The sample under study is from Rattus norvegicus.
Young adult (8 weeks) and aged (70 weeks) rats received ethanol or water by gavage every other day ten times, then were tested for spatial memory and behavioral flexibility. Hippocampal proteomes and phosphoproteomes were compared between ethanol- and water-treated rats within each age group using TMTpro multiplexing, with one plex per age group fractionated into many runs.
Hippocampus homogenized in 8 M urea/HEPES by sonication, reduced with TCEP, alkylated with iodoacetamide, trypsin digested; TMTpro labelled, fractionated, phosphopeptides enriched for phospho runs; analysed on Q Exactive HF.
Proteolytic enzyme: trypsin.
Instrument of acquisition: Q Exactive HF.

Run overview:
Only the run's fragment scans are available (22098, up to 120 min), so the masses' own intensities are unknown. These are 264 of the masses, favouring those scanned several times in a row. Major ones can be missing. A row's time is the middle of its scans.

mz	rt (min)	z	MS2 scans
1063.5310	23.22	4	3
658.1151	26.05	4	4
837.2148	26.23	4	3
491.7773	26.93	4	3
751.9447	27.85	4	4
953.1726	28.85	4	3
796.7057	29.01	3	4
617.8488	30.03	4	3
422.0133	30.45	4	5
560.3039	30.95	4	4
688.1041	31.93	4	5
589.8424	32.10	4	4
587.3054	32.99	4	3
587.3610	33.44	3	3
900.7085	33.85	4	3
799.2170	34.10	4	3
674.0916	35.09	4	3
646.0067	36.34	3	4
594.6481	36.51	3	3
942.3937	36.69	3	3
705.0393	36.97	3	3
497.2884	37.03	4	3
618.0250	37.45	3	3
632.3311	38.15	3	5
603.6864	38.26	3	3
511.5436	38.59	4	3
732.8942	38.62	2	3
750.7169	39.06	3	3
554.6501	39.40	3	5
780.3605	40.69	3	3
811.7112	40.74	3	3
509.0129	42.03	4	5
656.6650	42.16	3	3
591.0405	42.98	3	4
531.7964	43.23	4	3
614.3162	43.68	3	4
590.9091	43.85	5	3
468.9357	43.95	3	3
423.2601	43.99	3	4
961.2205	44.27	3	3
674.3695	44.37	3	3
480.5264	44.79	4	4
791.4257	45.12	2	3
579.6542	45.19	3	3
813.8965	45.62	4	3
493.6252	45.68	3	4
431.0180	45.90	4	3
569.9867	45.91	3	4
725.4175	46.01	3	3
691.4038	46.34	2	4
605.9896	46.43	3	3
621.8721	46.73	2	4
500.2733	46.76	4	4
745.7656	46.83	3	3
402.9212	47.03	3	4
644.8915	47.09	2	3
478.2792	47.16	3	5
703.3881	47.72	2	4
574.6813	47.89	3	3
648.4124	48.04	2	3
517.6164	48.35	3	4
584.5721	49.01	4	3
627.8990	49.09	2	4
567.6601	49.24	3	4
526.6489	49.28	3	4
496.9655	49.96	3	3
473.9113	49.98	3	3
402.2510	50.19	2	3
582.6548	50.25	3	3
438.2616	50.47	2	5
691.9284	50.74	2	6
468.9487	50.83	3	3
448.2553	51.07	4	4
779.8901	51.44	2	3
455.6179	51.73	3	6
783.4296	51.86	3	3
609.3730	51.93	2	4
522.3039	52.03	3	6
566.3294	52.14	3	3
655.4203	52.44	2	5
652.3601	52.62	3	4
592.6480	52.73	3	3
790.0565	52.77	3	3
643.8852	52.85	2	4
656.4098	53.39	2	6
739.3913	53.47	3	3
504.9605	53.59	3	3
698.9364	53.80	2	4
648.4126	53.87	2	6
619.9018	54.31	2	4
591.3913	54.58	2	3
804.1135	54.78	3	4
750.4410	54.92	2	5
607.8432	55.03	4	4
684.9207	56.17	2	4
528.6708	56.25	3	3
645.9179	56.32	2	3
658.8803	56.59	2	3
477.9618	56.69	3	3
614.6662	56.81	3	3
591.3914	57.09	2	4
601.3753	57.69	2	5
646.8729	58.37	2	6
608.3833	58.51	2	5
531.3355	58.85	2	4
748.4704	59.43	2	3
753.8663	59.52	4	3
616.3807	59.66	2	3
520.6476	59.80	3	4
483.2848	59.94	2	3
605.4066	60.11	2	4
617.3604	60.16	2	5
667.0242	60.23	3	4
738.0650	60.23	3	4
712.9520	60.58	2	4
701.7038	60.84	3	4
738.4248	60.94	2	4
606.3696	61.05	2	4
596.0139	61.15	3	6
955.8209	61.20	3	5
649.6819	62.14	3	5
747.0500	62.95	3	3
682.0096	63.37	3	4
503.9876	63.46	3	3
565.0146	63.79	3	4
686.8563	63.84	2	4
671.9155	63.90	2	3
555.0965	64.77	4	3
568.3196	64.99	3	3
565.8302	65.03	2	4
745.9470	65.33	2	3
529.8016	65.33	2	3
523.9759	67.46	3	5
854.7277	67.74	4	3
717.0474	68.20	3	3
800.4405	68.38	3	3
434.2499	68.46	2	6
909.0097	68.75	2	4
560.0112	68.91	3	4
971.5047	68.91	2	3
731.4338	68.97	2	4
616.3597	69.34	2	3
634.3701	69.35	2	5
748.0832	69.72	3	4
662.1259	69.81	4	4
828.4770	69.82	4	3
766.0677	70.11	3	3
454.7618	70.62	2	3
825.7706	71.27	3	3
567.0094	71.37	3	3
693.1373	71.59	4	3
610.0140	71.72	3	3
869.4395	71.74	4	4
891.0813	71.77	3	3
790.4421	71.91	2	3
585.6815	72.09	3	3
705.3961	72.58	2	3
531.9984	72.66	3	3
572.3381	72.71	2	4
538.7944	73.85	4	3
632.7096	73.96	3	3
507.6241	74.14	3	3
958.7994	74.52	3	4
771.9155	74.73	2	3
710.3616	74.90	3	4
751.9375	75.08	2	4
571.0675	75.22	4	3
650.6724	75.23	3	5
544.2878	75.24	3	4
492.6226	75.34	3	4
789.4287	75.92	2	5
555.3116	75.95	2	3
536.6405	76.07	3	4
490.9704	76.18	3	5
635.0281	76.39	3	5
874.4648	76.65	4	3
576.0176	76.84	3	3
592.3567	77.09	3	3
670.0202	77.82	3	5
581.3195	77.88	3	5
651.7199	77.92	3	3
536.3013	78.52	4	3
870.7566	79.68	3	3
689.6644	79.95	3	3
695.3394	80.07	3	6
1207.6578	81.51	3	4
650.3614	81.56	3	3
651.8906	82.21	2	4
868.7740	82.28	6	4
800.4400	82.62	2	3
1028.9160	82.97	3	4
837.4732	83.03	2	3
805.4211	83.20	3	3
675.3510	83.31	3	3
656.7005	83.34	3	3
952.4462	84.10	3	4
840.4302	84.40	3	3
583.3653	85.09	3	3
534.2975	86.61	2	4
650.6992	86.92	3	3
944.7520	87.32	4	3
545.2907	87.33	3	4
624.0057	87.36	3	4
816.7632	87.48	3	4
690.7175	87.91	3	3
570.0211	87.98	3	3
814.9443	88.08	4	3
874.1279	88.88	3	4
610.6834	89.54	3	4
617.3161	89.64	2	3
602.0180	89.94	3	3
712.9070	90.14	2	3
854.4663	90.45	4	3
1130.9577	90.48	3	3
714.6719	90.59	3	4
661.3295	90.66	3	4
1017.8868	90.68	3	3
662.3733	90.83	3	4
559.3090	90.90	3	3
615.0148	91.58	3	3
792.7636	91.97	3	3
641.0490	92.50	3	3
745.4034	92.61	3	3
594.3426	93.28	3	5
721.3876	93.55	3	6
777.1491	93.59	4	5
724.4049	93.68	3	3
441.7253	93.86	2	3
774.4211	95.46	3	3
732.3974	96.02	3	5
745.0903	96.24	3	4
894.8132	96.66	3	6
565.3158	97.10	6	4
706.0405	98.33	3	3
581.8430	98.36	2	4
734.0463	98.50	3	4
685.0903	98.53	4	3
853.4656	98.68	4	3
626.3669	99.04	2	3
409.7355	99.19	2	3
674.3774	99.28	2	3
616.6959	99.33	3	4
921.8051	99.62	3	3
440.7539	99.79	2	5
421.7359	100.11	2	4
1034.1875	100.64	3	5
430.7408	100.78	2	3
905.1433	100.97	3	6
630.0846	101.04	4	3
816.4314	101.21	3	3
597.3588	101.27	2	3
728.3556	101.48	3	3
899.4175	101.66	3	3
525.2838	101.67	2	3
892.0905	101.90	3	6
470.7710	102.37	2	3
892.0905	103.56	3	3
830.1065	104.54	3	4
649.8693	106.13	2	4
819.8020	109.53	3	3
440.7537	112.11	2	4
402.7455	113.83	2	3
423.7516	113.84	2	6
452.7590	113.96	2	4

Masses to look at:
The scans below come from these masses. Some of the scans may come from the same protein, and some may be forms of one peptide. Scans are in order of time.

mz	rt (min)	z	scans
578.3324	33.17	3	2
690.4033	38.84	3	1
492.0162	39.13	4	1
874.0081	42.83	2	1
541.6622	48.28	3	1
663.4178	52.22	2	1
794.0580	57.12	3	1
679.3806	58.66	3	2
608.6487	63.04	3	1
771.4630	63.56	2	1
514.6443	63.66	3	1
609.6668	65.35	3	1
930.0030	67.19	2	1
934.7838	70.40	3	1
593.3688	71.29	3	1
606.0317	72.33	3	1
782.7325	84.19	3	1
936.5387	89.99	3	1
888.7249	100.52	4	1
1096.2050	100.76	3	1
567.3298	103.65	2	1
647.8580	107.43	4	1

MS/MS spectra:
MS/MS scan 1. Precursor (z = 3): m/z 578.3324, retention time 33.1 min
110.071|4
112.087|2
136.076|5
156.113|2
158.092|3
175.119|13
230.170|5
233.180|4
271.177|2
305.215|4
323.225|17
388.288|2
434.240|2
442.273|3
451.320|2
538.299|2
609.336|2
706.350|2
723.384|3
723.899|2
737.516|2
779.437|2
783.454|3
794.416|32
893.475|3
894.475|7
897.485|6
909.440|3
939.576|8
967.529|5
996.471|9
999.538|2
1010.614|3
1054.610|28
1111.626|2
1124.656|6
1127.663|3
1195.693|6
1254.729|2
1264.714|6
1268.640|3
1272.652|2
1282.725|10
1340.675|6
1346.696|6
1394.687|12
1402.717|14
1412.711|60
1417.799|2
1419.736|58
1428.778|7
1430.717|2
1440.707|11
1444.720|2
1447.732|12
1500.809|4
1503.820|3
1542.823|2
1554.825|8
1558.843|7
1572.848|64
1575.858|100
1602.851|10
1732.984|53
Candidate: [TMTpro]-K[TMTpro]SDANASYLR
ID confidence: confident, 99%
Source protein: Ankyrin-3 (Ank3, O70511)
Annotation: [(175.119, "y1"), (538.299, "y4"), (609.336, "y5"), (723.384, "y6"), (794.416, "y7"), (909.440, "y8"), (996.471, "y9"), (737.516, "b1"), (939.576, "b3"), (1010.614, "b4"), (1124.656, "b5"), (1195.693, "b6"), (1282.725, "b7"), (158.092, "y1-NH3"), (271.177, "y2-NH3"), (434.240, "y3-NH3"), (706.350, "y6-NH3"), (1264.714, "b7-H2O"), (1254.729, "a7"), (1732.984, "prec"), (112.087, "immonium R-NH3"), (136.076, "immonium Y"), (305.215, "tag ion")]

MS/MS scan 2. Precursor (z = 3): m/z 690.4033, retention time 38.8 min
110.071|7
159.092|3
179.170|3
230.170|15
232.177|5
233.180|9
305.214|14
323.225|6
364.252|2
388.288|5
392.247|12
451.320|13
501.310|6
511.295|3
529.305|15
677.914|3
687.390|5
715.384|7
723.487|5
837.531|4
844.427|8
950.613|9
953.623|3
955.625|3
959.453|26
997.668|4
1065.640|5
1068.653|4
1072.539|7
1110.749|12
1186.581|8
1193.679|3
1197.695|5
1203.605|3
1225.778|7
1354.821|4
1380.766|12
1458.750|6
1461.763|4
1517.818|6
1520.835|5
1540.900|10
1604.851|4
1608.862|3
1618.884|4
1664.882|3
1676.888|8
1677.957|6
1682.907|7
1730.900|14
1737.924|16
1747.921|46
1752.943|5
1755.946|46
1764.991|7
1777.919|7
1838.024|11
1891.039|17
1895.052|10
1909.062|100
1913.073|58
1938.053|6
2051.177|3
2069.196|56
Candidate: [TMTpro]-SHWEDLNK[TMTpro]K[TMTpro]
ID confidence: confident, 99%
Source protein: Microtubule-actin cross-linking factor 1 (Macf1, D3ZHV2)
Annotation: [(451.320, "y1"), (997.668, "y3"), (1110.749, "y4"), (1225.778, "y5"), (1354.821, "y6"), (677.914, "y6^2"), (1540.900, "y7"), (1677.957, "y8"), (392.247, "b1"), (529.305, "b2"), (715.384, "b3"), (844.427, "b4"), (959.453, "b5"), (1072.539, "b6"), (1186.581, "b7"), (1618.884, "b8"), (511.295, "b2-H2O"), (364.252, "a1"), (501.310, "a2"), (687.390, "a3"), (2069.196, "prec"), (110.071, "immonium H"), (159.092, "immonium W"), (305.214, "tag ion")]

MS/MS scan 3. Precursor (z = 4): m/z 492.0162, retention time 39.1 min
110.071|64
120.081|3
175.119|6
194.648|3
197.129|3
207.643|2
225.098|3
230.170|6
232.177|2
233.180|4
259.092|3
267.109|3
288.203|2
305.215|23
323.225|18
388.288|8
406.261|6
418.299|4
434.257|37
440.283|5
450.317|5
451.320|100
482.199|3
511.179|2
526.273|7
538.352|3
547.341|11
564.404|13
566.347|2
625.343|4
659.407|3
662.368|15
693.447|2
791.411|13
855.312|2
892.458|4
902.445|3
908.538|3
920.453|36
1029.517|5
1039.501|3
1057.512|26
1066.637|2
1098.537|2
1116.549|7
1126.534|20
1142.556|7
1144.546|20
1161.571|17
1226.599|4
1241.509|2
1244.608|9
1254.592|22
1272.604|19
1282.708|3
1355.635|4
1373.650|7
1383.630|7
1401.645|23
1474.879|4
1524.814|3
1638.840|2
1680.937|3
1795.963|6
Candidate: [TMTpro]-ELDEEHSQELK[TMTpro]
ID confidence: confident, 99%
Source protein: STE20-like serine/threonine-protein kinase (Slk, O08815)
Annotation: [(451.320, "y1"), (564.404, "y2"), (693.447, "y3"), (908.538, "y5"), (434.257, "b1"), (547.341, "b2"), (662.368, "b3"), (791.411, "b4"), (920.453, "b5"), (1057.512, "b6"), (1144.546, "b7"), (1272.604, "b8"), (1401.645, "b9"), (902.445, "b5-H2O"), (1039.501, "b6-H2O"), (1126.534, "b7-H2O"), (1254.592, "b8-H2O"), (1383.630, "b9-H2O"), (406.261, "a1"), (892.458, "a5"), (1029.517, "a6"), (1116.549, "a7"), (1244.608, "a8"), (1373.650, "a9"), (225.098, "internal-HS"), (259.092, "internal-EE"), (267.109, "internal-EH"), (482.199, "internal-EHSQ"), (511.179, "internal-DEEH"), (110.071, "immonium H"), (305.215, "tag ion")]

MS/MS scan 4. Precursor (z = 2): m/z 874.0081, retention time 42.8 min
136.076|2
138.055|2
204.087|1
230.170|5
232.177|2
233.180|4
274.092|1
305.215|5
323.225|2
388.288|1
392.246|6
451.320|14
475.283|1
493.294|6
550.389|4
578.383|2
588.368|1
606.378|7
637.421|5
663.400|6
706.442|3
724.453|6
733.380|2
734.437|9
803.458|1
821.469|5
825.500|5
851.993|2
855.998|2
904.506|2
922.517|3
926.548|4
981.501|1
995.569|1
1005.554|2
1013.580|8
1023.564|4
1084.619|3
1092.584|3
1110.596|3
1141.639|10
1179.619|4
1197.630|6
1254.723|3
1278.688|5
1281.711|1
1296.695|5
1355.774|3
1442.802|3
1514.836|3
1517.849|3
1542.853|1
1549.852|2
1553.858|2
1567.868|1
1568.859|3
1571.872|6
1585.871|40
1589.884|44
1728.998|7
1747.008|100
Candidate: [TMTpro]-STLGASTTSSVK[TMTpro]
ID confidence: confident, 99%
Source protein: Ankyrin-3 (Ank3, O70511)
Annotation: [(451.320, "y1"), (550.389, "y2"), (637.421, "y3"), (724.453, "y4"), (825.500, "y5"), (926.548, "y6"), (1013.580, "y7"), (1084.619, "y8"), (1141.639, "y9"), (1254.723, "y10"), (1355.774, "y11"), (392.246, "b1"), (493.294, "b2"), (606.378, "b3"), (663.400, "b4"), (734.437, "b5"), (821.469, "b6"), (922.517, "b7"), (1023.564, "b8"), (1110.596, "b9"), (1197.630, "b10"), (1296.695, "b11"), (706.442, "y4-H2O"), (995.569, "y7-H2O"), (475.283, "b2-H2O"), (588.368, "b3-H2O"), (803.458, "b6-H2O"), (904.506, "b7-H2O"), (1005.554, "b8-H2O"), (1092.584, "b9-H2O"), (1179.619, "b10-H2O"), (1278.688, "b11-H2O"), (578.383, "a3"), (1747.008, "prec"), (305.215, "tag ion")]

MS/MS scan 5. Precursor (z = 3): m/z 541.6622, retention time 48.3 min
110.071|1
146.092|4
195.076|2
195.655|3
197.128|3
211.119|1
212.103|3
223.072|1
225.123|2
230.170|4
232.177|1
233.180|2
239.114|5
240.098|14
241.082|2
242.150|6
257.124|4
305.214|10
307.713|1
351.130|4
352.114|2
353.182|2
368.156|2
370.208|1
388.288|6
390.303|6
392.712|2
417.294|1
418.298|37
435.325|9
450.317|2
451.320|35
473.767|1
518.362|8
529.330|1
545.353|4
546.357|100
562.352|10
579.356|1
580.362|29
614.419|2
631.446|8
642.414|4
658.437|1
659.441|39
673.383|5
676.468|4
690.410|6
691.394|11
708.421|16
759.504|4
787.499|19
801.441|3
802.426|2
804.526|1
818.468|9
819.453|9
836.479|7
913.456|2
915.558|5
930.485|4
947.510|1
Candidate: [TMTpro]-LQLQQQEK[TMTpro]
ID confidence: confident, 99%
Source protein: Microtubule-actin cross-linking factor 1 (Macf1, D3ZHV2)
Annotation: [(451.320, "y1"), (580.362, "y2"), (708.421, "y3"), (836.479, "y4"), (418.298, "b1"), (546.357, "b2"), (659.441, "b3"), (787.499, "b4"), (915.558, "b5"), (562.352, "y2-H2O"), (690.410, "y3-H2O"), (691.394, "y3-NH3"), (818.468, "y4-H2O"), (819.453, "y4-NH3"), (947.510, "y5-NH3"), (473.767, "y5-H2O^2"), (529.330, "b2-NH3"), (642.414, "b3-NH3"), (390.303, "a1"), (518.362, "a2"), (631.446, "a3"), (759.504, "a4"), (242.150, "internal-QL"), (257.124, "internal-QQ"), (370.208, "internal-QLQ"), (305.214, "tag ion")]

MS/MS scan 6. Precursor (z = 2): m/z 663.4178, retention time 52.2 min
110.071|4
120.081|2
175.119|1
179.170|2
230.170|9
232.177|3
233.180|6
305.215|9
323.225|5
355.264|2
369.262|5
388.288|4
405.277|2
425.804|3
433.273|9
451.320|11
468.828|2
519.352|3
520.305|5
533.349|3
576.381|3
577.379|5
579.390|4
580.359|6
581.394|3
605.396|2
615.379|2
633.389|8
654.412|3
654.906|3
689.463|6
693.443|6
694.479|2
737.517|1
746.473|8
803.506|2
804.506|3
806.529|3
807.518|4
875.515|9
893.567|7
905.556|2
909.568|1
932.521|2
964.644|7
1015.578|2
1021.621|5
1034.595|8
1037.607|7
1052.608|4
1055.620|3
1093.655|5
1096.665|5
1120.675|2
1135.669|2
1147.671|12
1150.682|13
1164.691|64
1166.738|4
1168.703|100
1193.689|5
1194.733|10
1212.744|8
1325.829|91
Candidate: [TMTpro]-AGSLLEK[TMTpro]
ID confidence: fairly confident, 95%
Source protein: Ankyrin-3 (Ank3, O70511)
Annotation: [(451.320, "y1"), (580.359, "y2"), (693.443, "y3"), (806.529, "y4"), (893.567, "y5"), (433.273, "b2"), (520.305, "b3"), (633.389, "b4"), (746.473, "b5"), (875.515, "b6"), (615.379, "b4-H2O"), (405.277, "a2"), (605.396, "a4"), (654.412, "prec-H2O^2"), (654.906, "prec-NH3^2"), (1325.829, "prec"), (305.215, "tag ion")]

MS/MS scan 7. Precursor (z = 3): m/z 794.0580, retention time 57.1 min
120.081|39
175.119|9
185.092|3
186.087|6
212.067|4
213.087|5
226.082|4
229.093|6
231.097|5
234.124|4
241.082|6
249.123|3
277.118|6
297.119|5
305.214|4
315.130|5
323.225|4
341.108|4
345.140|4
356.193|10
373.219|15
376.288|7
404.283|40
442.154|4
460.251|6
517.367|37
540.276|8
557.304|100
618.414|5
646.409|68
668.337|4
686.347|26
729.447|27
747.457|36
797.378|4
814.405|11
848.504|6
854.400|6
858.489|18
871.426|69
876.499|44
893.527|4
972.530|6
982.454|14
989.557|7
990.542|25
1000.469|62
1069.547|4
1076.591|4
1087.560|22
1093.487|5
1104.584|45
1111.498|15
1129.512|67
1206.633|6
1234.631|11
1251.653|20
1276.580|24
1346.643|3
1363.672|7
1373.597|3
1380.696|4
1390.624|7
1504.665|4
Candidate: [TMTpro]-VLETENNFEEGQEPSPTR
ID confidence: confident, 99%
Source protein: Microtubule-actin cross-linking factor 1 (Macf1, D3ZHV2)
Annotation: [(175.119, "y1"), (373.219, "y3"), (460.251, "y4"), (557.304, "y5"), (686.347, "y6"), (814.405, "y7"), (871.426, "y8"), (1000.469, "y9"), (1129.512, "y10"), (1276.580, "y11"), (1390.624, "y12"), (1504.665, "y13"), (404.283, "b1"), (517.367, "b2"), (646.409, "b3"), (747.457, "b4"), (876.499, "b5"), (990.542, "b6"), (1104.584, "b7"), (1251.653, "b8"), (1380.696, "b9"), (356.193, "y3-NH3"), (540.276, "y5-NH3"), (668.337, "y6-H2O"), (797.378, "y7-NH3"), (854.400, "y8-NH3"), (982.454, "y9-H2O"), (1111.498, "y10-H2O"), (1373.597, "y12-NH3"), (729.447, "b4-H2O"), (858.489, "b5-H2O"), (972.530, "b6-H2O"), (1087.560, "b7-NH3"), (1234.631, "b8-NH3"), (1363.672, "b9-NH3"), (376.288, "a1"), (618.414, "a3"), (848.504, "a5"), (1076.591, "a7"), (185.092, "internal-PS"), (186.087, "internal-GQ"), (213.087, "internal-ET-H2O"), (229.093, "internal-NN"), (231.097, "internal-ET"), (249.123, "internal-FE-CO"), (277.118, "internal-FE"), (297.119, "internal-EGQ-H2O"), (315.130, "internal-EGQ"), (345.140, "internal-TEN"), (120.081, "immonium F"), (305.214, "tag ion")]

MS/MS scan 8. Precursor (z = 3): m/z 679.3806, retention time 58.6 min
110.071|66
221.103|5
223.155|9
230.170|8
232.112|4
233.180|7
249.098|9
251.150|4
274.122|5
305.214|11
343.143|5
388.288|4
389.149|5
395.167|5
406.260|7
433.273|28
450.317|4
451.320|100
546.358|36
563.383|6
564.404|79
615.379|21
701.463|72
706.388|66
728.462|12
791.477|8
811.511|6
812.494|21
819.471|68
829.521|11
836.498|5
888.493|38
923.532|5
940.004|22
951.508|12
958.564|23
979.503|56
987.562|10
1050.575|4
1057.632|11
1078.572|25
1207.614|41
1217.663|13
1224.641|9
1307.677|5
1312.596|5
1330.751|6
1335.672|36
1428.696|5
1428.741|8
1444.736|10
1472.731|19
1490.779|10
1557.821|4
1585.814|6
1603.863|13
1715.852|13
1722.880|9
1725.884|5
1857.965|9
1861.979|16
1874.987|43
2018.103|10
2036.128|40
Candidate: [TMTpro]-QLC[Carbamidomethyl]LC[Carbamidomethyl]VEQHIK[TMTpro]
ID confidence: confident, 99%
Source protein: Microtubule-actin cross-linking factor 1 (Macf1, D3ZHV2)
Annotation: [(451.320, "y1"), (564.404, "y2"), (701.463, "y3"), (829.521, "y4"), (958.564, "y5"), (1057.632, "y6"), (1217.663, "y7"), (1330.751, "y8"), (1490.779, "y9"), (1603.863, "y10"), (433.273, "b1"), (546.358, "b2"), (706.388, "b3"), (819.471, "b4"), (979.503, "b5"), (1078.572, "b6"), (1207.614, "b7"), (1335.672, "b8"), (1472.731, "b9"), (1585.814, "b10"), (811.511, "y4-H2O"), (812.494, "y4-NH3"), (791.477, "a4"), (951.508, "a5"), (1050.575, "a6"), (1307.677, "a8"), (1444.736, "a9"), (1557.821, "a10"), (2036.128, "prec"), (223.155, "internal-HI-CO"), (251.150, "internal-HI"), (274.122, "internal-LC[Carbamidomethyl]"), (389.149, "internal-C[Carbamidomethyl]VE"), (395.167, "internal-EQH"), (110.071, "immonium H"), (305.214, "tag ion")]

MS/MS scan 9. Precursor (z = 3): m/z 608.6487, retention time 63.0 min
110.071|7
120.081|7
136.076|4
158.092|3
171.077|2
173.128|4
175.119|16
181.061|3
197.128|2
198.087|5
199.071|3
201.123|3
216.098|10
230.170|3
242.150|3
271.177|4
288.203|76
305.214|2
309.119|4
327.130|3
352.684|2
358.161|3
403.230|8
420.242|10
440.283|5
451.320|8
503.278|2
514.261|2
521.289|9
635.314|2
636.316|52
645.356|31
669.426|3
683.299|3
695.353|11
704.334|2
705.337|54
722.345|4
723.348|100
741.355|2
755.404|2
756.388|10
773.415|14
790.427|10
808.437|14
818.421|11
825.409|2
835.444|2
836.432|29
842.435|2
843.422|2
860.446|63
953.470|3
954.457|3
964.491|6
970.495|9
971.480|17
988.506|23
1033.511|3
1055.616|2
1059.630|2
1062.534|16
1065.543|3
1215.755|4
Candidate: [TMTpro]-DTDSLQSQIEDIR
ID confidence: confident, 99%
Source protein: Microtubule-actin cross-linking factor 1 (Macf1, D3ZHV2)
Annotation: [(175.119, "y1"), (288.203, "y2"), (403.230, "y3"), (645.356, "y5"), (773.415, "y6"), (860.446, "y7"), (988.506, "y8"), (420.242, "b1"), (521.289, "b2"), (636.316, "b3"), (723.348, "b4"), (836.432, "b5"), (964.491, "b6"), (158.092, "y1-NH3"), (271.177, "y2-NH3"), (514.261, "y4-H2O"), (755.404, "y6-H2O"), (756.388, "y6-NH3"), (842.435, "y7-H2O"), (843.422, "y7-NH3"), (970.495, "y8-H2O"), (971.480, "y8-NH3"), (503.278, "b2-H2O"), (705.337, "b4-H2O"), (818.421, "b5-H2O"), (1033.511, "b7-H2O"), (695.353, "a4"), (808.437, "a5"), (173.128, "internal-SL-CO"), (198.087, "internal-QS-H2O"), (201.123, "internal-SL"), (216.098, "internal-QS"), (242.150, "internal-LQ"), (358.161, "internal-IED"), (305.214, "tag ion")]

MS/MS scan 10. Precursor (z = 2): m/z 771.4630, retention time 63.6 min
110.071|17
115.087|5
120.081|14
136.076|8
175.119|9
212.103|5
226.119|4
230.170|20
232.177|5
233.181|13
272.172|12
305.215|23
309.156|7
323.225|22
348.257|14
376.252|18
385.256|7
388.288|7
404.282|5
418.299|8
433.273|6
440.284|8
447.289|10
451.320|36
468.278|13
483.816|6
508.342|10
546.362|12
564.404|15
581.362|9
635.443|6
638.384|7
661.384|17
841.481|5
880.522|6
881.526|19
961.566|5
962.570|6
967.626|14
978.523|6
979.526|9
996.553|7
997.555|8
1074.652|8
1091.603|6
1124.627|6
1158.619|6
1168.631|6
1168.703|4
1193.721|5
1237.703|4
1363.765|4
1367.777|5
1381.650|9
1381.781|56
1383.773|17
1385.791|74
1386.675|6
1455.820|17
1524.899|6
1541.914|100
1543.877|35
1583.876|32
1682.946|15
Candidate: [TMTpro]-YLGPQDLK[TMTpro]
ID confidence: fairly confident, 90%
Source protein: Ankyrin-3 (Ank3, O70511)
Annotation: [(451.320, "y1"), (564.404, "y2"), (961.566, "y6"), (1074.652, "y7"), (468.278, "b1"), (581.362, "b2"), (638.384, "b3"), (978.523, "b6"), (1091.603, "b7"), (440.284, "a1"), (1541.914, "prec"), (136.076, "immonium Y"), (305.215, "tag ion")]

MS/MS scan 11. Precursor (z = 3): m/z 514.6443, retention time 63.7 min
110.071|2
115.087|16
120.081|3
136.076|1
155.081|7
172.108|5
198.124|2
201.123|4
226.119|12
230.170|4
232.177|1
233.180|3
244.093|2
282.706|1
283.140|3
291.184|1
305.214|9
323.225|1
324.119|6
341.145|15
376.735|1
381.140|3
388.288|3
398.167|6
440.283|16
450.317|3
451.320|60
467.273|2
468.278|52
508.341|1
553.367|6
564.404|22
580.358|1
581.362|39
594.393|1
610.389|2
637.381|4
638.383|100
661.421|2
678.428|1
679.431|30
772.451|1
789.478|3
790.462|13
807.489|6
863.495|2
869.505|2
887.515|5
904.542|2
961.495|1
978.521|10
The same neutral mass as scan 10, at another charge and at about the same time. Recurring here: that scan's b1, b2, b3, b6, y1 and y2.
Candidate: [TMTpro]-YLGPQDLK[TMTpro]
ID confidence: confident, 99%
Source protein: Ankyrin-3 (Ank3, O70511)
Annotation: [(451.320, "y1"), (564.404, "y2"), (282.706, "y2^2"), (679.431, "y3"), (807.489, "y4"), (904.542, "y5"), (468.278, "b1"), (581.362, "b2"), (638.383, "b3"), (863.495, "b5"), (978.521, "b6"), (661.421, "y3-H2O"), (789.478, "y4-H2O"), (790.462, "y4-NH3"), (887.515, "y5-NH3"), (961.495, "b6-NH3"), (440.283, "a1"), (553.367, "a2"), (610.389, "a3"), (155.081, "internal-GP"), (198.124, "internal-PQ-CO"), (226.119, "internal-PQ"), (244.093, "internal-QD"), (283.140, "internal-GPQ"), (341.145, "internal-PQD"), (398.167, "internal-GPQD"), (136.076, "immonium Y"), (305.214, "tag ion")]

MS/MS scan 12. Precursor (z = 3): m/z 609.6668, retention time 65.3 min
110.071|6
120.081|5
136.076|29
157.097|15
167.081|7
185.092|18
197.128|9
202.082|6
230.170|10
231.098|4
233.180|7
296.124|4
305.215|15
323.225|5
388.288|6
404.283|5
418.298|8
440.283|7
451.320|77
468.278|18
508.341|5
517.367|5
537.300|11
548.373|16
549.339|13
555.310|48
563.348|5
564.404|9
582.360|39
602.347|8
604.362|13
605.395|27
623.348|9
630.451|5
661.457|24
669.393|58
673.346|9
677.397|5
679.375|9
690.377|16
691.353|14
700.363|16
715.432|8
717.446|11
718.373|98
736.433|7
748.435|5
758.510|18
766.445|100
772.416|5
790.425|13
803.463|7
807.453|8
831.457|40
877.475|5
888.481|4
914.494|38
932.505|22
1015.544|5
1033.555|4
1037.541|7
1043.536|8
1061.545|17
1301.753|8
Candidate: [TMTpro]-YSYLTEPSMK[TMTpro]
ID confidence: confident, 99%
Source protein: Ankyrin-3 (Ank3, O70511)
Annotation: [(451.320, "y1"), (582.360, "y2"), (669.393, "y3"), (766.445, "y4"), (468.278, "b1"), (555.310, "b2"), (718.373, "b3"), (831.457, "b4"), (932.505, "b5"), (1061.545, "b6"), (748.435, "y4-H2O"), (877.475, "y5-H2O"), (537.300, "b2-H2O"), (700.363, "b3-H2O"), (914.494, "b5-H2O"), (1043.536, "b6-H2O"), (440.283, "a1"), (690.377, "a3"), (803.463, "a4"), (1033.555, "a6"), (157.097, "internal-PS-CO"), (167.081, "internal-PS-H2O"), (185.092, "internal-PS"), (231.098, "internal-TE"), (136.076, "immonium Y"), (305.215, "tag ion")]

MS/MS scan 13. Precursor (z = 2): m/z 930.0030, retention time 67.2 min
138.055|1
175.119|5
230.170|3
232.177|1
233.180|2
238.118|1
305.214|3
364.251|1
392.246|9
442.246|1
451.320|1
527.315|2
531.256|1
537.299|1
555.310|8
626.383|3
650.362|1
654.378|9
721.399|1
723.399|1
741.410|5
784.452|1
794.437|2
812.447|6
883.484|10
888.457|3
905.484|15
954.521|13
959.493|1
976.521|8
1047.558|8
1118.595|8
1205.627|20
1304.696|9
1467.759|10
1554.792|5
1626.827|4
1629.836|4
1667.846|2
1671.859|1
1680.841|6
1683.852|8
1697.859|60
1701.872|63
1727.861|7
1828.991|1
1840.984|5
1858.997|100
Candidate: [TMTpro]-SYVSAAAPSAFQSLR
ID confidence: confident, 99%
Source protein: Ankyrin-3 (Ank3, O70511)
Annotation: [(175.119, "y1"), (650.362, "y5"), (721.399, "y6"), (905.484, "y8"), (976.521, "y9"), (1047.558, "y10"), (1118.595, "y11"), (1205.627, "y12"), (1304.696, "y13"), (1467.759, "y14"), (392.246, "b1"), (555.310, "b2"), (654.378, "b3"), (741.410, "b4"), (812.447, "b5"), (883.484, "b6"), (954.521, "b7"), (888.457, "y8-NH3"), (959.493, "y9-NH3"), (537.299, "b2-H2O"), (723.399, "b4-H2O"), (794.437, "b5-H2O"), (1667.846, "b14-NH3"), (364.251, "a1"), (527.315, "a2"), (626.383, "a3"), (784.452, "a5"), (1858.997, "prec"), (531.256, "internal-PSAFQ"), (305.214, "tag ion")]

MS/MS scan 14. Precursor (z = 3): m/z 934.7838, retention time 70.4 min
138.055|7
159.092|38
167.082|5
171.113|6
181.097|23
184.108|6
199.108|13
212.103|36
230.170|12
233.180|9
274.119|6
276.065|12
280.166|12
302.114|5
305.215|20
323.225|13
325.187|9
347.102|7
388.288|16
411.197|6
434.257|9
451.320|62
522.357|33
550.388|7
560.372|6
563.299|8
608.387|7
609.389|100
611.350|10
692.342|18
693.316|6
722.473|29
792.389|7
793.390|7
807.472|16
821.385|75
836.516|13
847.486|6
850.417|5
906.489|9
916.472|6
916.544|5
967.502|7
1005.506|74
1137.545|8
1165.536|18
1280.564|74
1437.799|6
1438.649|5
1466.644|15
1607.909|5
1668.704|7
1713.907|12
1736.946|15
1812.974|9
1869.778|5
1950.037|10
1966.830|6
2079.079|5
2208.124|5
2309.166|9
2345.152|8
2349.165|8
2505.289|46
Candidate: [TMTpro]-EEEELAC[Carbamidomethyl]DWSDSNPNISAK[TMTpro]
ID confidence: confident, 99%
Source protein: Microtubule-actin cross-linking factor 1 (Macf1, D3ZHV2)
Annotation: [(451.320, "y1"), (522.357, "y2"), (609.389, "y3"), (722.473, "y4"), (836.516, "y5"), (434.257, "b1"), (563.299, "b2"), (692.342, "b3"), (821.385, "b4"), (1005.506, "b6"), (1165.536, "b7"), (1280.564, "b8"), (1466.644, "b9"), (1668.704, "b11"), (1869.778, "b13"), (1966.830, "b14"), (916.544, "y6-NH3"), (793.390, "a4"), (1137.545, "a7"), (1438.649, "a9"), (184.108, "internal-NP-CO"), (212.103, "internal-NP"), (274.119, "internal-WS"), (276.065, "internal-C[Carbamidomethyl]D"), (302.114, "internal-DW"), (325.187, "internal-PNI"), (347.102, "internal-AC[Carbamidomethyl]D"), (159.092, "immonium W"), (305.215, "tag ion")]

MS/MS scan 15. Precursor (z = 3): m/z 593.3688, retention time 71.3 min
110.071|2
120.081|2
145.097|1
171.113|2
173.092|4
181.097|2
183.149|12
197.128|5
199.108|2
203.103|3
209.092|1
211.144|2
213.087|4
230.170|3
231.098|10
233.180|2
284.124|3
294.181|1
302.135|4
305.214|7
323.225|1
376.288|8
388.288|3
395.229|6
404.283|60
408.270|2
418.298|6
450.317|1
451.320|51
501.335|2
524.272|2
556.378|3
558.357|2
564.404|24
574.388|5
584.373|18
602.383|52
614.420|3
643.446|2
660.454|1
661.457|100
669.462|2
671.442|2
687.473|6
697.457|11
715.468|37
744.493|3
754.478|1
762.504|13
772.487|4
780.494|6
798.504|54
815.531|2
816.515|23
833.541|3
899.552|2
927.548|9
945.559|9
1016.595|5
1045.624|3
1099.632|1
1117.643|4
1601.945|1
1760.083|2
Candidate: [TMTpro]-VPTITEATPIK[TMTpro]
ID confidence: confident, 99%
Source protein: Ankyrin-3 (Ank3, O70511)
Annotation: [(451.320, "y1"), (564.404, "y2"), (661.457, "y3"), (762.504, "y4"), (833.541, "y5"), (404.283, "b1"), (501.335, "b2"), (602.383, "b3"), (715.468, "b4"), (816.515, "b5"), (945.559, "b6"), (1016.595, "b7"), (1117.643, "b8"), (643.446, "y3-H2O"), (744.493, "y4-H2O"), (815.531, "y5-H2O"), (408.270, "y5-H2O^2"), (1045.624, "y7-H2O"), (584.373, "b3-H2O"), (697.457, "b4-H2O"), (798.504, "b5-H2O"), (927.548, "b6-H2O"), (1099.632, "b8-H2O"), (376.288, "a1"), (574.388, "a3"), (687.473, "a4"), (145.097, "internal-AT-CO"), (171.113, "internal-PT-CO"), (173.092, "internal-AT"), (181.097, "internal-PT-H2O"), (183.149, "internal-PI-CO"), (199.108, "internal-PT"), (203.103, "internal-TE-CO"), (211.144, "internal-PI"), (213.087, "internal-TE-H2O"), (231.098, "internal-TE"), (284.124, "internal-TEA-H2O"), (302.135, "internal-TEA"), (305.214, "tag ion")]

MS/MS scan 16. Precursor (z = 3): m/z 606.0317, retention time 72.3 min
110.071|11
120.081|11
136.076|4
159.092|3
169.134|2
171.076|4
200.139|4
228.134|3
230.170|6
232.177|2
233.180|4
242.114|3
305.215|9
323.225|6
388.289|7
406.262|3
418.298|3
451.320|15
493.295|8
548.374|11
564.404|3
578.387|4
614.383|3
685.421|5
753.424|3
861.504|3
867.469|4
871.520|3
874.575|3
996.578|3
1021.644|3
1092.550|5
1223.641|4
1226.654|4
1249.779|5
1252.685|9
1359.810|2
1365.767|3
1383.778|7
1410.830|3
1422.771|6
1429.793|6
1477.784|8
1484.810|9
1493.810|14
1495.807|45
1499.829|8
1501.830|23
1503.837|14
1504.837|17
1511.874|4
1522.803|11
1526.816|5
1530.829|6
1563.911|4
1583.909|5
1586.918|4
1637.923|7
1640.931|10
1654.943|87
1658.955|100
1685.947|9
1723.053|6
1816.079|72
Candidate: no peptide assigned

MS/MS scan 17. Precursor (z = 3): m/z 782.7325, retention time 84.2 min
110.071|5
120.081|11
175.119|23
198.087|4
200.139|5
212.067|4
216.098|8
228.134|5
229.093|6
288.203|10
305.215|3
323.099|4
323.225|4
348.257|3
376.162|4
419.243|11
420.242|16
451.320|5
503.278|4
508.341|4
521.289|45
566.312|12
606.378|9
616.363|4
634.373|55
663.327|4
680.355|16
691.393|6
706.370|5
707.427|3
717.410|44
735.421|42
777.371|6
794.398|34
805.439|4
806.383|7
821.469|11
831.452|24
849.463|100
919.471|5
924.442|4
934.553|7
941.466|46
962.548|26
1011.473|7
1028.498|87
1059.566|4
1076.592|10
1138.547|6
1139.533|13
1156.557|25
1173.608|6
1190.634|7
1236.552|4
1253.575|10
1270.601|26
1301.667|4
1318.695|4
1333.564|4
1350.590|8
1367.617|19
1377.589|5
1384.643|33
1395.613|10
Candidate: [TMTpro]-DTLTNINNQSFNNFMLR
ID confidence: confident, 99%
Source protein: Adenylate cyclase type 3 (Adcy3, P21932)
Annotation: [(175.119, "y1"), (288.203, "y2"), (419.243, "y3"), (566.312, "y4"), (680.355, "y5"), (794.398, "y6"), (941.466, "y7"), (1028.498, "y8"), (1156.557, "y9"), (1270.601, "y10"), (1384.643, "y11"), (806.383, "y13^2"), (420.242, "b1"), (521.289, "b2"), (634.373, "b3"), (735.421, "b4"), (849.463, "b5"), (962.548, "b6"), (1076.592, "b7"), (1190.634, "b8"), (1318.695, "b9"), (663.327, "y5-NH3"), (777.371, "y6-NH3"), (924.442, "y7-NH3"), (1011.473, "y8-NH3"), (1138.547, "y9-H2O"), (1139.533, "y9-NH3"), (1253.575, "y10-NH3"), (1367.617, "y11-NH3"), (503.278, "b2-H2O"), (616.363, "b3-H2O"), (717.410, "b4-H2O"), (831.452, "b5-H2O"), (1059.566, "b7-NH3"), (1173.608, "b8-NH3"), (1301.667, "b9-NH3"), (606.378, "a3"), (707.427, "a4"), (821.469, "a5"), (934.553, "a6"), (198.087, "internal-TN-H2O"), (200.139, "internal-NI-CO"), (216.098, "internal-TN"), (228.134, "internal-NI"), (229.093, "internal-NN"), (376.162, "internal-FNN"), (120.081, "immonium F"), (305.215, "tag ion")]

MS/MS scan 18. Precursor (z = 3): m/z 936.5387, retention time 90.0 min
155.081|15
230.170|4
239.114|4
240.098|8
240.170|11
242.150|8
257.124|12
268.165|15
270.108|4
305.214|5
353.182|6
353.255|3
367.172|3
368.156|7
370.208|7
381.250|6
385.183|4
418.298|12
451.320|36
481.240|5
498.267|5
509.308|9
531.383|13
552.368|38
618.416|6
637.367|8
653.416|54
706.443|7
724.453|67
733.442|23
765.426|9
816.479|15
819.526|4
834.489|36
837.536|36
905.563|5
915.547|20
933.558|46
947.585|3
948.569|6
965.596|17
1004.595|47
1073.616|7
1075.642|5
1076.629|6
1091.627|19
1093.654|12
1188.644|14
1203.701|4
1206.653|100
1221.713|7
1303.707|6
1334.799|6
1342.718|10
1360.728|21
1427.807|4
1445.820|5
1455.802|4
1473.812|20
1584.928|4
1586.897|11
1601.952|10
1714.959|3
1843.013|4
Candidate: [TMTpro]-LLSDTVASDPGILQQQLATTK[TMTpro]
ID confidence: confident, 99%
Source protein: Microtubule-actin cross-linking factor 1 (Macf1, D3ZHV2)
Annotation: [(451.320, "y1"), (552.368, "y2"), (653.416, "y3"), (724.453, "y4"), (837.536, "y5"), (965.596, "y6"), (1093.654, "y7"), (1221.713, "y8"), (1334.799, "y9"), (1601.952, "y12"), (418.298, "b1"), (531.383, "b2"), (618.416, "b3"), (733.442, "b4"), (834.489, "b5"), (933.558, "b6"), (1004.595, "b7"), (1091.627, "b8"), (1206.653, "b9"), (1303.707, "b10"), (1360.728, "b11"), (1473.812, "b12"), (1586.897, "b13"), (1714.959, "b14"), (1843.013, "b15"), (706.443, "y4-H2O"), (819.526, "y5-H2O"), (947.585, "y6-H2O"), (948.569, "y6-NH3"), (1075.642, "y7-H2O"), (1076.629, "y7-NH3"), (1203.701, "y8-H2O"), (1584.928, "y12-NH3"), (816.479, "b5-H2O"), (915.547, "b6-H2O"), (1073.616, "b8-H2O"), (1188.644, "b9-H2O"), (1342.718, "b11-H2O"), (1455.802, "b12-H2O"), (905.563, "a6"), (1445.820, "a12"), (155.081, "internal-PG"), (242.150, "internal-LQ"), (257.124, "internal-QQ"), (268.165, "internal-PGI"), (270.108, "internal-DPG"), (370.208, "internal-LQQ"), (381.250, "internal-PGIL"), (385.183, "internal-QQQ"), (498.267, "internal-LQQQ"), (509.308, "internal-PGILQ"), (637.367, "internal-PGILQQ"), (305.214, "tag ion")]

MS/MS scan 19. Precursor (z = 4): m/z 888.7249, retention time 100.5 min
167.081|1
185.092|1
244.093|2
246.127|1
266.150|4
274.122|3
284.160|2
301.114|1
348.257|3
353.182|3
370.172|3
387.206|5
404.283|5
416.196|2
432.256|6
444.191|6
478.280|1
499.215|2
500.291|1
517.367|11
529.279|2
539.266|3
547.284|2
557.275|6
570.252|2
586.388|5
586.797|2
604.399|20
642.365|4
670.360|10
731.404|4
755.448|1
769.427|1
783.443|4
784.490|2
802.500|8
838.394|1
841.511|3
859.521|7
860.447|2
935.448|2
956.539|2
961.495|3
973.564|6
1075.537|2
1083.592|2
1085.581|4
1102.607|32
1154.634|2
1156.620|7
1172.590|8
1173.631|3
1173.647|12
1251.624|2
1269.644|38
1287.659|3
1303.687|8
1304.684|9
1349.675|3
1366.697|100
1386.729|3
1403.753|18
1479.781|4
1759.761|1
Candidate: [TMTpro]-VISPTGNEAMVPSVC[Carbamidomethyl]LLIPPPNTEAIDVASR
ID confidence: confident, 99%
Source protein: Microtubule-actin cross-linking factor 1 (Macf1, D3ZHV2)
Annotation: [(432.256, "y4"), (547.284, "y5"), (731.404, "y7"), (860.447, "y8"), (961.495, "y9"), (1075.537, "y10"), (1172.590, "y11"), (586.797, "y11^2"), (1269.644, "y12"), (1366.697, "y13"), (1479.781, "y14"), (404.283, "b1"), (517.367, "b2"), (604.399, "b3"), (802.500, "b5"), (859.521, "b6"), (973.564, "b7"), (1102.607, "b8"), (1173.647, "b9"), (1304.684, "b10"), (1403.753, "b11"), (1251.624, "y12-H2O"), (1349.675, "y13-NH3"), (586.388, "b3-H2O"), (784.490, "b5-H2O"), (841.511, "b6-H2O"), (956.539, "b7-NH3"), (1085.581, "b8-NH3"), (1156.620, "b9-NH3"), (1287.659, "b10-NH3"), (1386.729, "b11-NH3"), (167.081, "internal-SP-H2O"), (185.092, "internal-SP"), (244.093, "internal-NE"), (246.127, "internal-C[Carbamidomethyl]L-CO"), (266.150, "internal-VPS-H2O"), (274.122, "internal-C[Carbamidomethyl]L"), (284.160, "internal-VPS"), (301.114, "internal-GNE"), (370.172, "internal-PTGN"), (387.206, "internal-C[Carbamidomethyl]LL"), (444.191, "internal-PSVC[Carbamidomethyl]"), (499.215, "internal-PTGNE"), (500.291, "internal-C[Carbamidomethyl]LLI"), (557.275, "internal-PSVC[Carbamidomethyl]L"), (570.252, "internal-PTGNEA"), (670.360, "internal-PSVC[Carbamidomethyl]LL")]

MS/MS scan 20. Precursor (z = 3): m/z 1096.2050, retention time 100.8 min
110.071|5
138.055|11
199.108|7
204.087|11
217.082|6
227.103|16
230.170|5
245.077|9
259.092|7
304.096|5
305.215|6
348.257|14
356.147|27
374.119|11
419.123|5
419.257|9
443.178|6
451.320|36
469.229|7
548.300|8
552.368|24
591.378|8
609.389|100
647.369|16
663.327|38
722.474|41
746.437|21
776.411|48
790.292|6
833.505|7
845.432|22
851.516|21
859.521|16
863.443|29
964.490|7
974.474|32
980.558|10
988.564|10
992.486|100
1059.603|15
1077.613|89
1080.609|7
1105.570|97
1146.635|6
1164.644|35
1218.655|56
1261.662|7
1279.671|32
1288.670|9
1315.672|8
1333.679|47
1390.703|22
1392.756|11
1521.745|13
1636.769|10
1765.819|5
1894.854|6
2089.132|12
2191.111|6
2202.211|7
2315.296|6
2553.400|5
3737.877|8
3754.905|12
Candidate: [TMTpro]-NEDLSELLN[Deamidated]GMDEELDSPEELGTK[TMTpro]
ID confidence: confident, 99%
Source protein: Ankyrin-3 (Ank3, O70511)
Annotation: [(451.320, "y1"), (552.368, "y2"), (609.389, "y3"), (722.474, "y4"), (851.516, "y5"), (980.558, "y6"), (1077.613, "y7"), (1164.644, "y8"), (1279.671, "y9"), (1392.756, "y10"), (419.257, "b1"), (548.300, "b2"), (663.327, "b3"), (776.411, "b4"), (863.443, "b5"), (992.486, "b6"), (1105.570, "b7"), (1218.655, "b8"), (1333.679, "b9"), (1390.703, "b10"), (1521.745, "b11"), (1636.769, "b12"), (1765.819, "b13"), (1894.854, "b14"), (591.378, "y3-H2O"), (833.505, "y5-H2O"), (1059.603, "y7-H2O"), (1146.635, "y8-H2O"), (1261.662, "y9-H2O"), (845.432, "b5-H2O"), (974.474, "b6-H2O"), (1315.672, "b9-H2O"), (964.490, "a6"), (199.108, "internal-PE-CO"), (217.082, "internal-SE"), (227.103, "internal-PE"), (245.077, "internal-ED"), (259.092, "internal-EE"), (304.096, "internal-N[Deamidated]GM"), (356.147, "internal-PEE"), (374.119, "internal-DEE"), (419.123, "internal-N[Deamidated]GMD"), (443.178, "internal-SPEE"), (469.229, "internal-PEEL"), (305.215, "tag ion")]

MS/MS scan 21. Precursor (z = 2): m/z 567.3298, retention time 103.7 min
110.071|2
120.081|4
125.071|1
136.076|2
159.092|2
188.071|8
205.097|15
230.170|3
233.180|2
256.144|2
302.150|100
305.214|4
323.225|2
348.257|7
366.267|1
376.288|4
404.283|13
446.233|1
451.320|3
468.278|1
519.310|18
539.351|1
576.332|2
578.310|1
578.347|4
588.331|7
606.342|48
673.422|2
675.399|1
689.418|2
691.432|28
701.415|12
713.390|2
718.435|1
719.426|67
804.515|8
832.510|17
Candidate: [TMTpro]-VDSLIPW
ID confidence: confident, 99%
Source protein: Microtubule-actin cross-linking factor 1 (Macf1, D3ZHV2)
Annotation: [(205.097, "y1"), (302.150, "y2"), (404.283, "b1"), (519.310, "b2"), (606.342, "b3"), (719.426, "b4"), (832.510, "b5"), (588.331, "b3-H2O"), (701.415, "b4-H2O"), (376.288, "a1"), (578.347, "a3"), (691.432, "a4"), (804.515, "a5"), (159.092, "immonium W"), (305.214, "tag ion")]

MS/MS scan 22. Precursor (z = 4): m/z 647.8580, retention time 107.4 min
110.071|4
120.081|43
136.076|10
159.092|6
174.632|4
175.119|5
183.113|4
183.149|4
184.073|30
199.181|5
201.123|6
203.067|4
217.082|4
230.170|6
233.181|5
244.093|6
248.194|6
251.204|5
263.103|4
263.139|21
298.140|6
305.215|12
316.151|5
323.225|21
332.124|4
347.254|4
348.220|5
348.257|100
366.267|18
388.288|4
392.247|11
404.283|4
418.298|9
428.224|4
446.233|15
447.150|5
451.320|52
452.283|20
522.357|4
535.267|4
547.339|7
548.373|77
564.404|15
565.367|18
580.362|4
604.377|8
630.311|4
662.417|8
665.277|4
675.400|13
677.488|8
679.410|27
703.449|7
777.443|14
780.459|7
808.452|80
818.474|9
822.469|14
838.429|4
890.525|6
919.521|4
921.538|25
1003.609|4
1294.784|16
Candidate: [TMTpro]-FLNEIISDFDSLLDNPK[TMTpro]
ID confidence: confident, 99%
Source protein: Adenylate cyclase type 3 (Adcy3, P21932)
Annotation: [(451.320, "y1"), (548.373, "y2"), (662.417, "y3"), (777.443, "y4"), (890.525, "y5"), (1003.609, "y6"), (452.283, "b1"), (565.367, "b2"), (679.410, "b3"), (808.452, "b4"), (921.538, "b5"), (780.459, "a4"), (183.113, "internal-IS-H2O"), (201.123, "internal-IS"), (203.067, "internal-SD"), (244.093, "internal-NE"), (263.103, "internal-DF"), (298.140, "internal-ISD-H2O"), (316.151, "internal-ISD"), (120.081, "immonium F"), (305.215, "tag ion")]

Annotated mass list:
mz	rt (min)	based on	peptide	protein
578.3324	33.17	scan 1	[TMTpro]-K[TMTpro]SDANASYLR	Ank3
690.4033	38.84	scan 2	[TMTpro]-SHWEDLNK[TMTpro]K[TMTpro]	Macf1
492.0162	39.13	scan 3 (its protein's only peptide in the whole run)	[TMTpro]-ELDEEHSQELK[TMTpro]	Slk (rests on one peptide)
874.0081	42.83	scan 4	[TMTpro]-STLGASTTSSVK[TMTpro]	Ank3
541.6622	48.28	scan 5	[TMTpro]-LQLQQQEK[TMTpro]	Macf1
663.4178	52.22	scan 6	[TMTpro]-AGSLLEK[TMTpro]	Ank3
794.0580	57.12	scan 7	[TMTpro]-VLETENNFEEGQEPSPTR	Macf1
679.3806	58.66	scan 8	[TMTpro]-QLC[Carbamidomethyl]LC[Carbamidomethyl]VEQHIK[TMTpro]	Macf1
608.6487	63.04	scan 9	[TMTpro]-DTDSLQSQIEDIR	Macf1
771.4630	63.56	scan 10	[TMTpro]-YLGPQDLK[TMTpro]	Ank3
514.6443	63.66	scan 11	[TMTpro]-YLGPQDLK[TMTpro]	Ank3
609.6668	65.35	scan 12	[TMTpro]-YSYLTEPSMK[TMTpro]	Ank3
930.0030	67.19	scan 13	[TMTpro]-SYVSAAAPSAFQSLR	Ank3
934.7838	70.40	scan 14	[TMTpro]-EEEELAC[Carbamidomethyl]DWSDSNPNISAK[TMTpro]	Macf1
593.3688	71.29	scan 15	[TMTpro]-VPTITEATPIK[TMTpro]	Ank3
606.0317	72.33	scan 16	unassigned	-
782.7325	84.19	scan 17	[TMTpro]-DTLTNINNQSFNNFMLR	Adcy3
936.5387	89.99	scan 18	[TMTpro]-LLSDTVASDPGILQQQLATTK[TMTpro]	Macf1
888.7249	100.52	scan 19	[TMTpro]-VISPTGNEAMVPSVC[Carbamidomethyl]LLIPPPNTEAIDVASR	Macf1
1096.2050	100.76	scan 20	[TMTpro]-NEDLSELLN[Deamidated]GMDEELDSPEELGTK[TMTpro]	Ank3
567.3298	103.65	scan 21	[TMTpro]-VDSLIPW	Macf1
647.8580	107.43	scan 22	[TMTpro]-FLNEIISDFDSLLDNPK[TMTpro]	Adcy3

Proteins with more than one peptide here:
- Scans 1, 4, 6, 10, 11, 12, 13, 15 and 20: 8 peptides of Ankyrin-3 (Ank3, O70511). These scans cover residues 38-47, 891-898, 1105-1128, 1468-1477, 1550-1561, 1601-1611, 1629-1635 and 1779-1793 of its 2622 residues.
- Scans 2, 5, 7, 8, 9, 14, 18, 19 and 21: 9 peptides of Microtubule-actin cross-linking factor 1 (Macf1, D3ZHV2). These scans cover residues 323-329, 700-718, 773-783, 905-935, 1882-1899, 1958-1978, 2138-2145, 2820-2828 and 3089-3101 of its 5430 residues.
- Scans 17 and 22: 2 peptides of Adenylate cyclase type 3 (Adcy3, P21932). These scans cover residues 951-967 and 1025-1041 of its 1144 residues.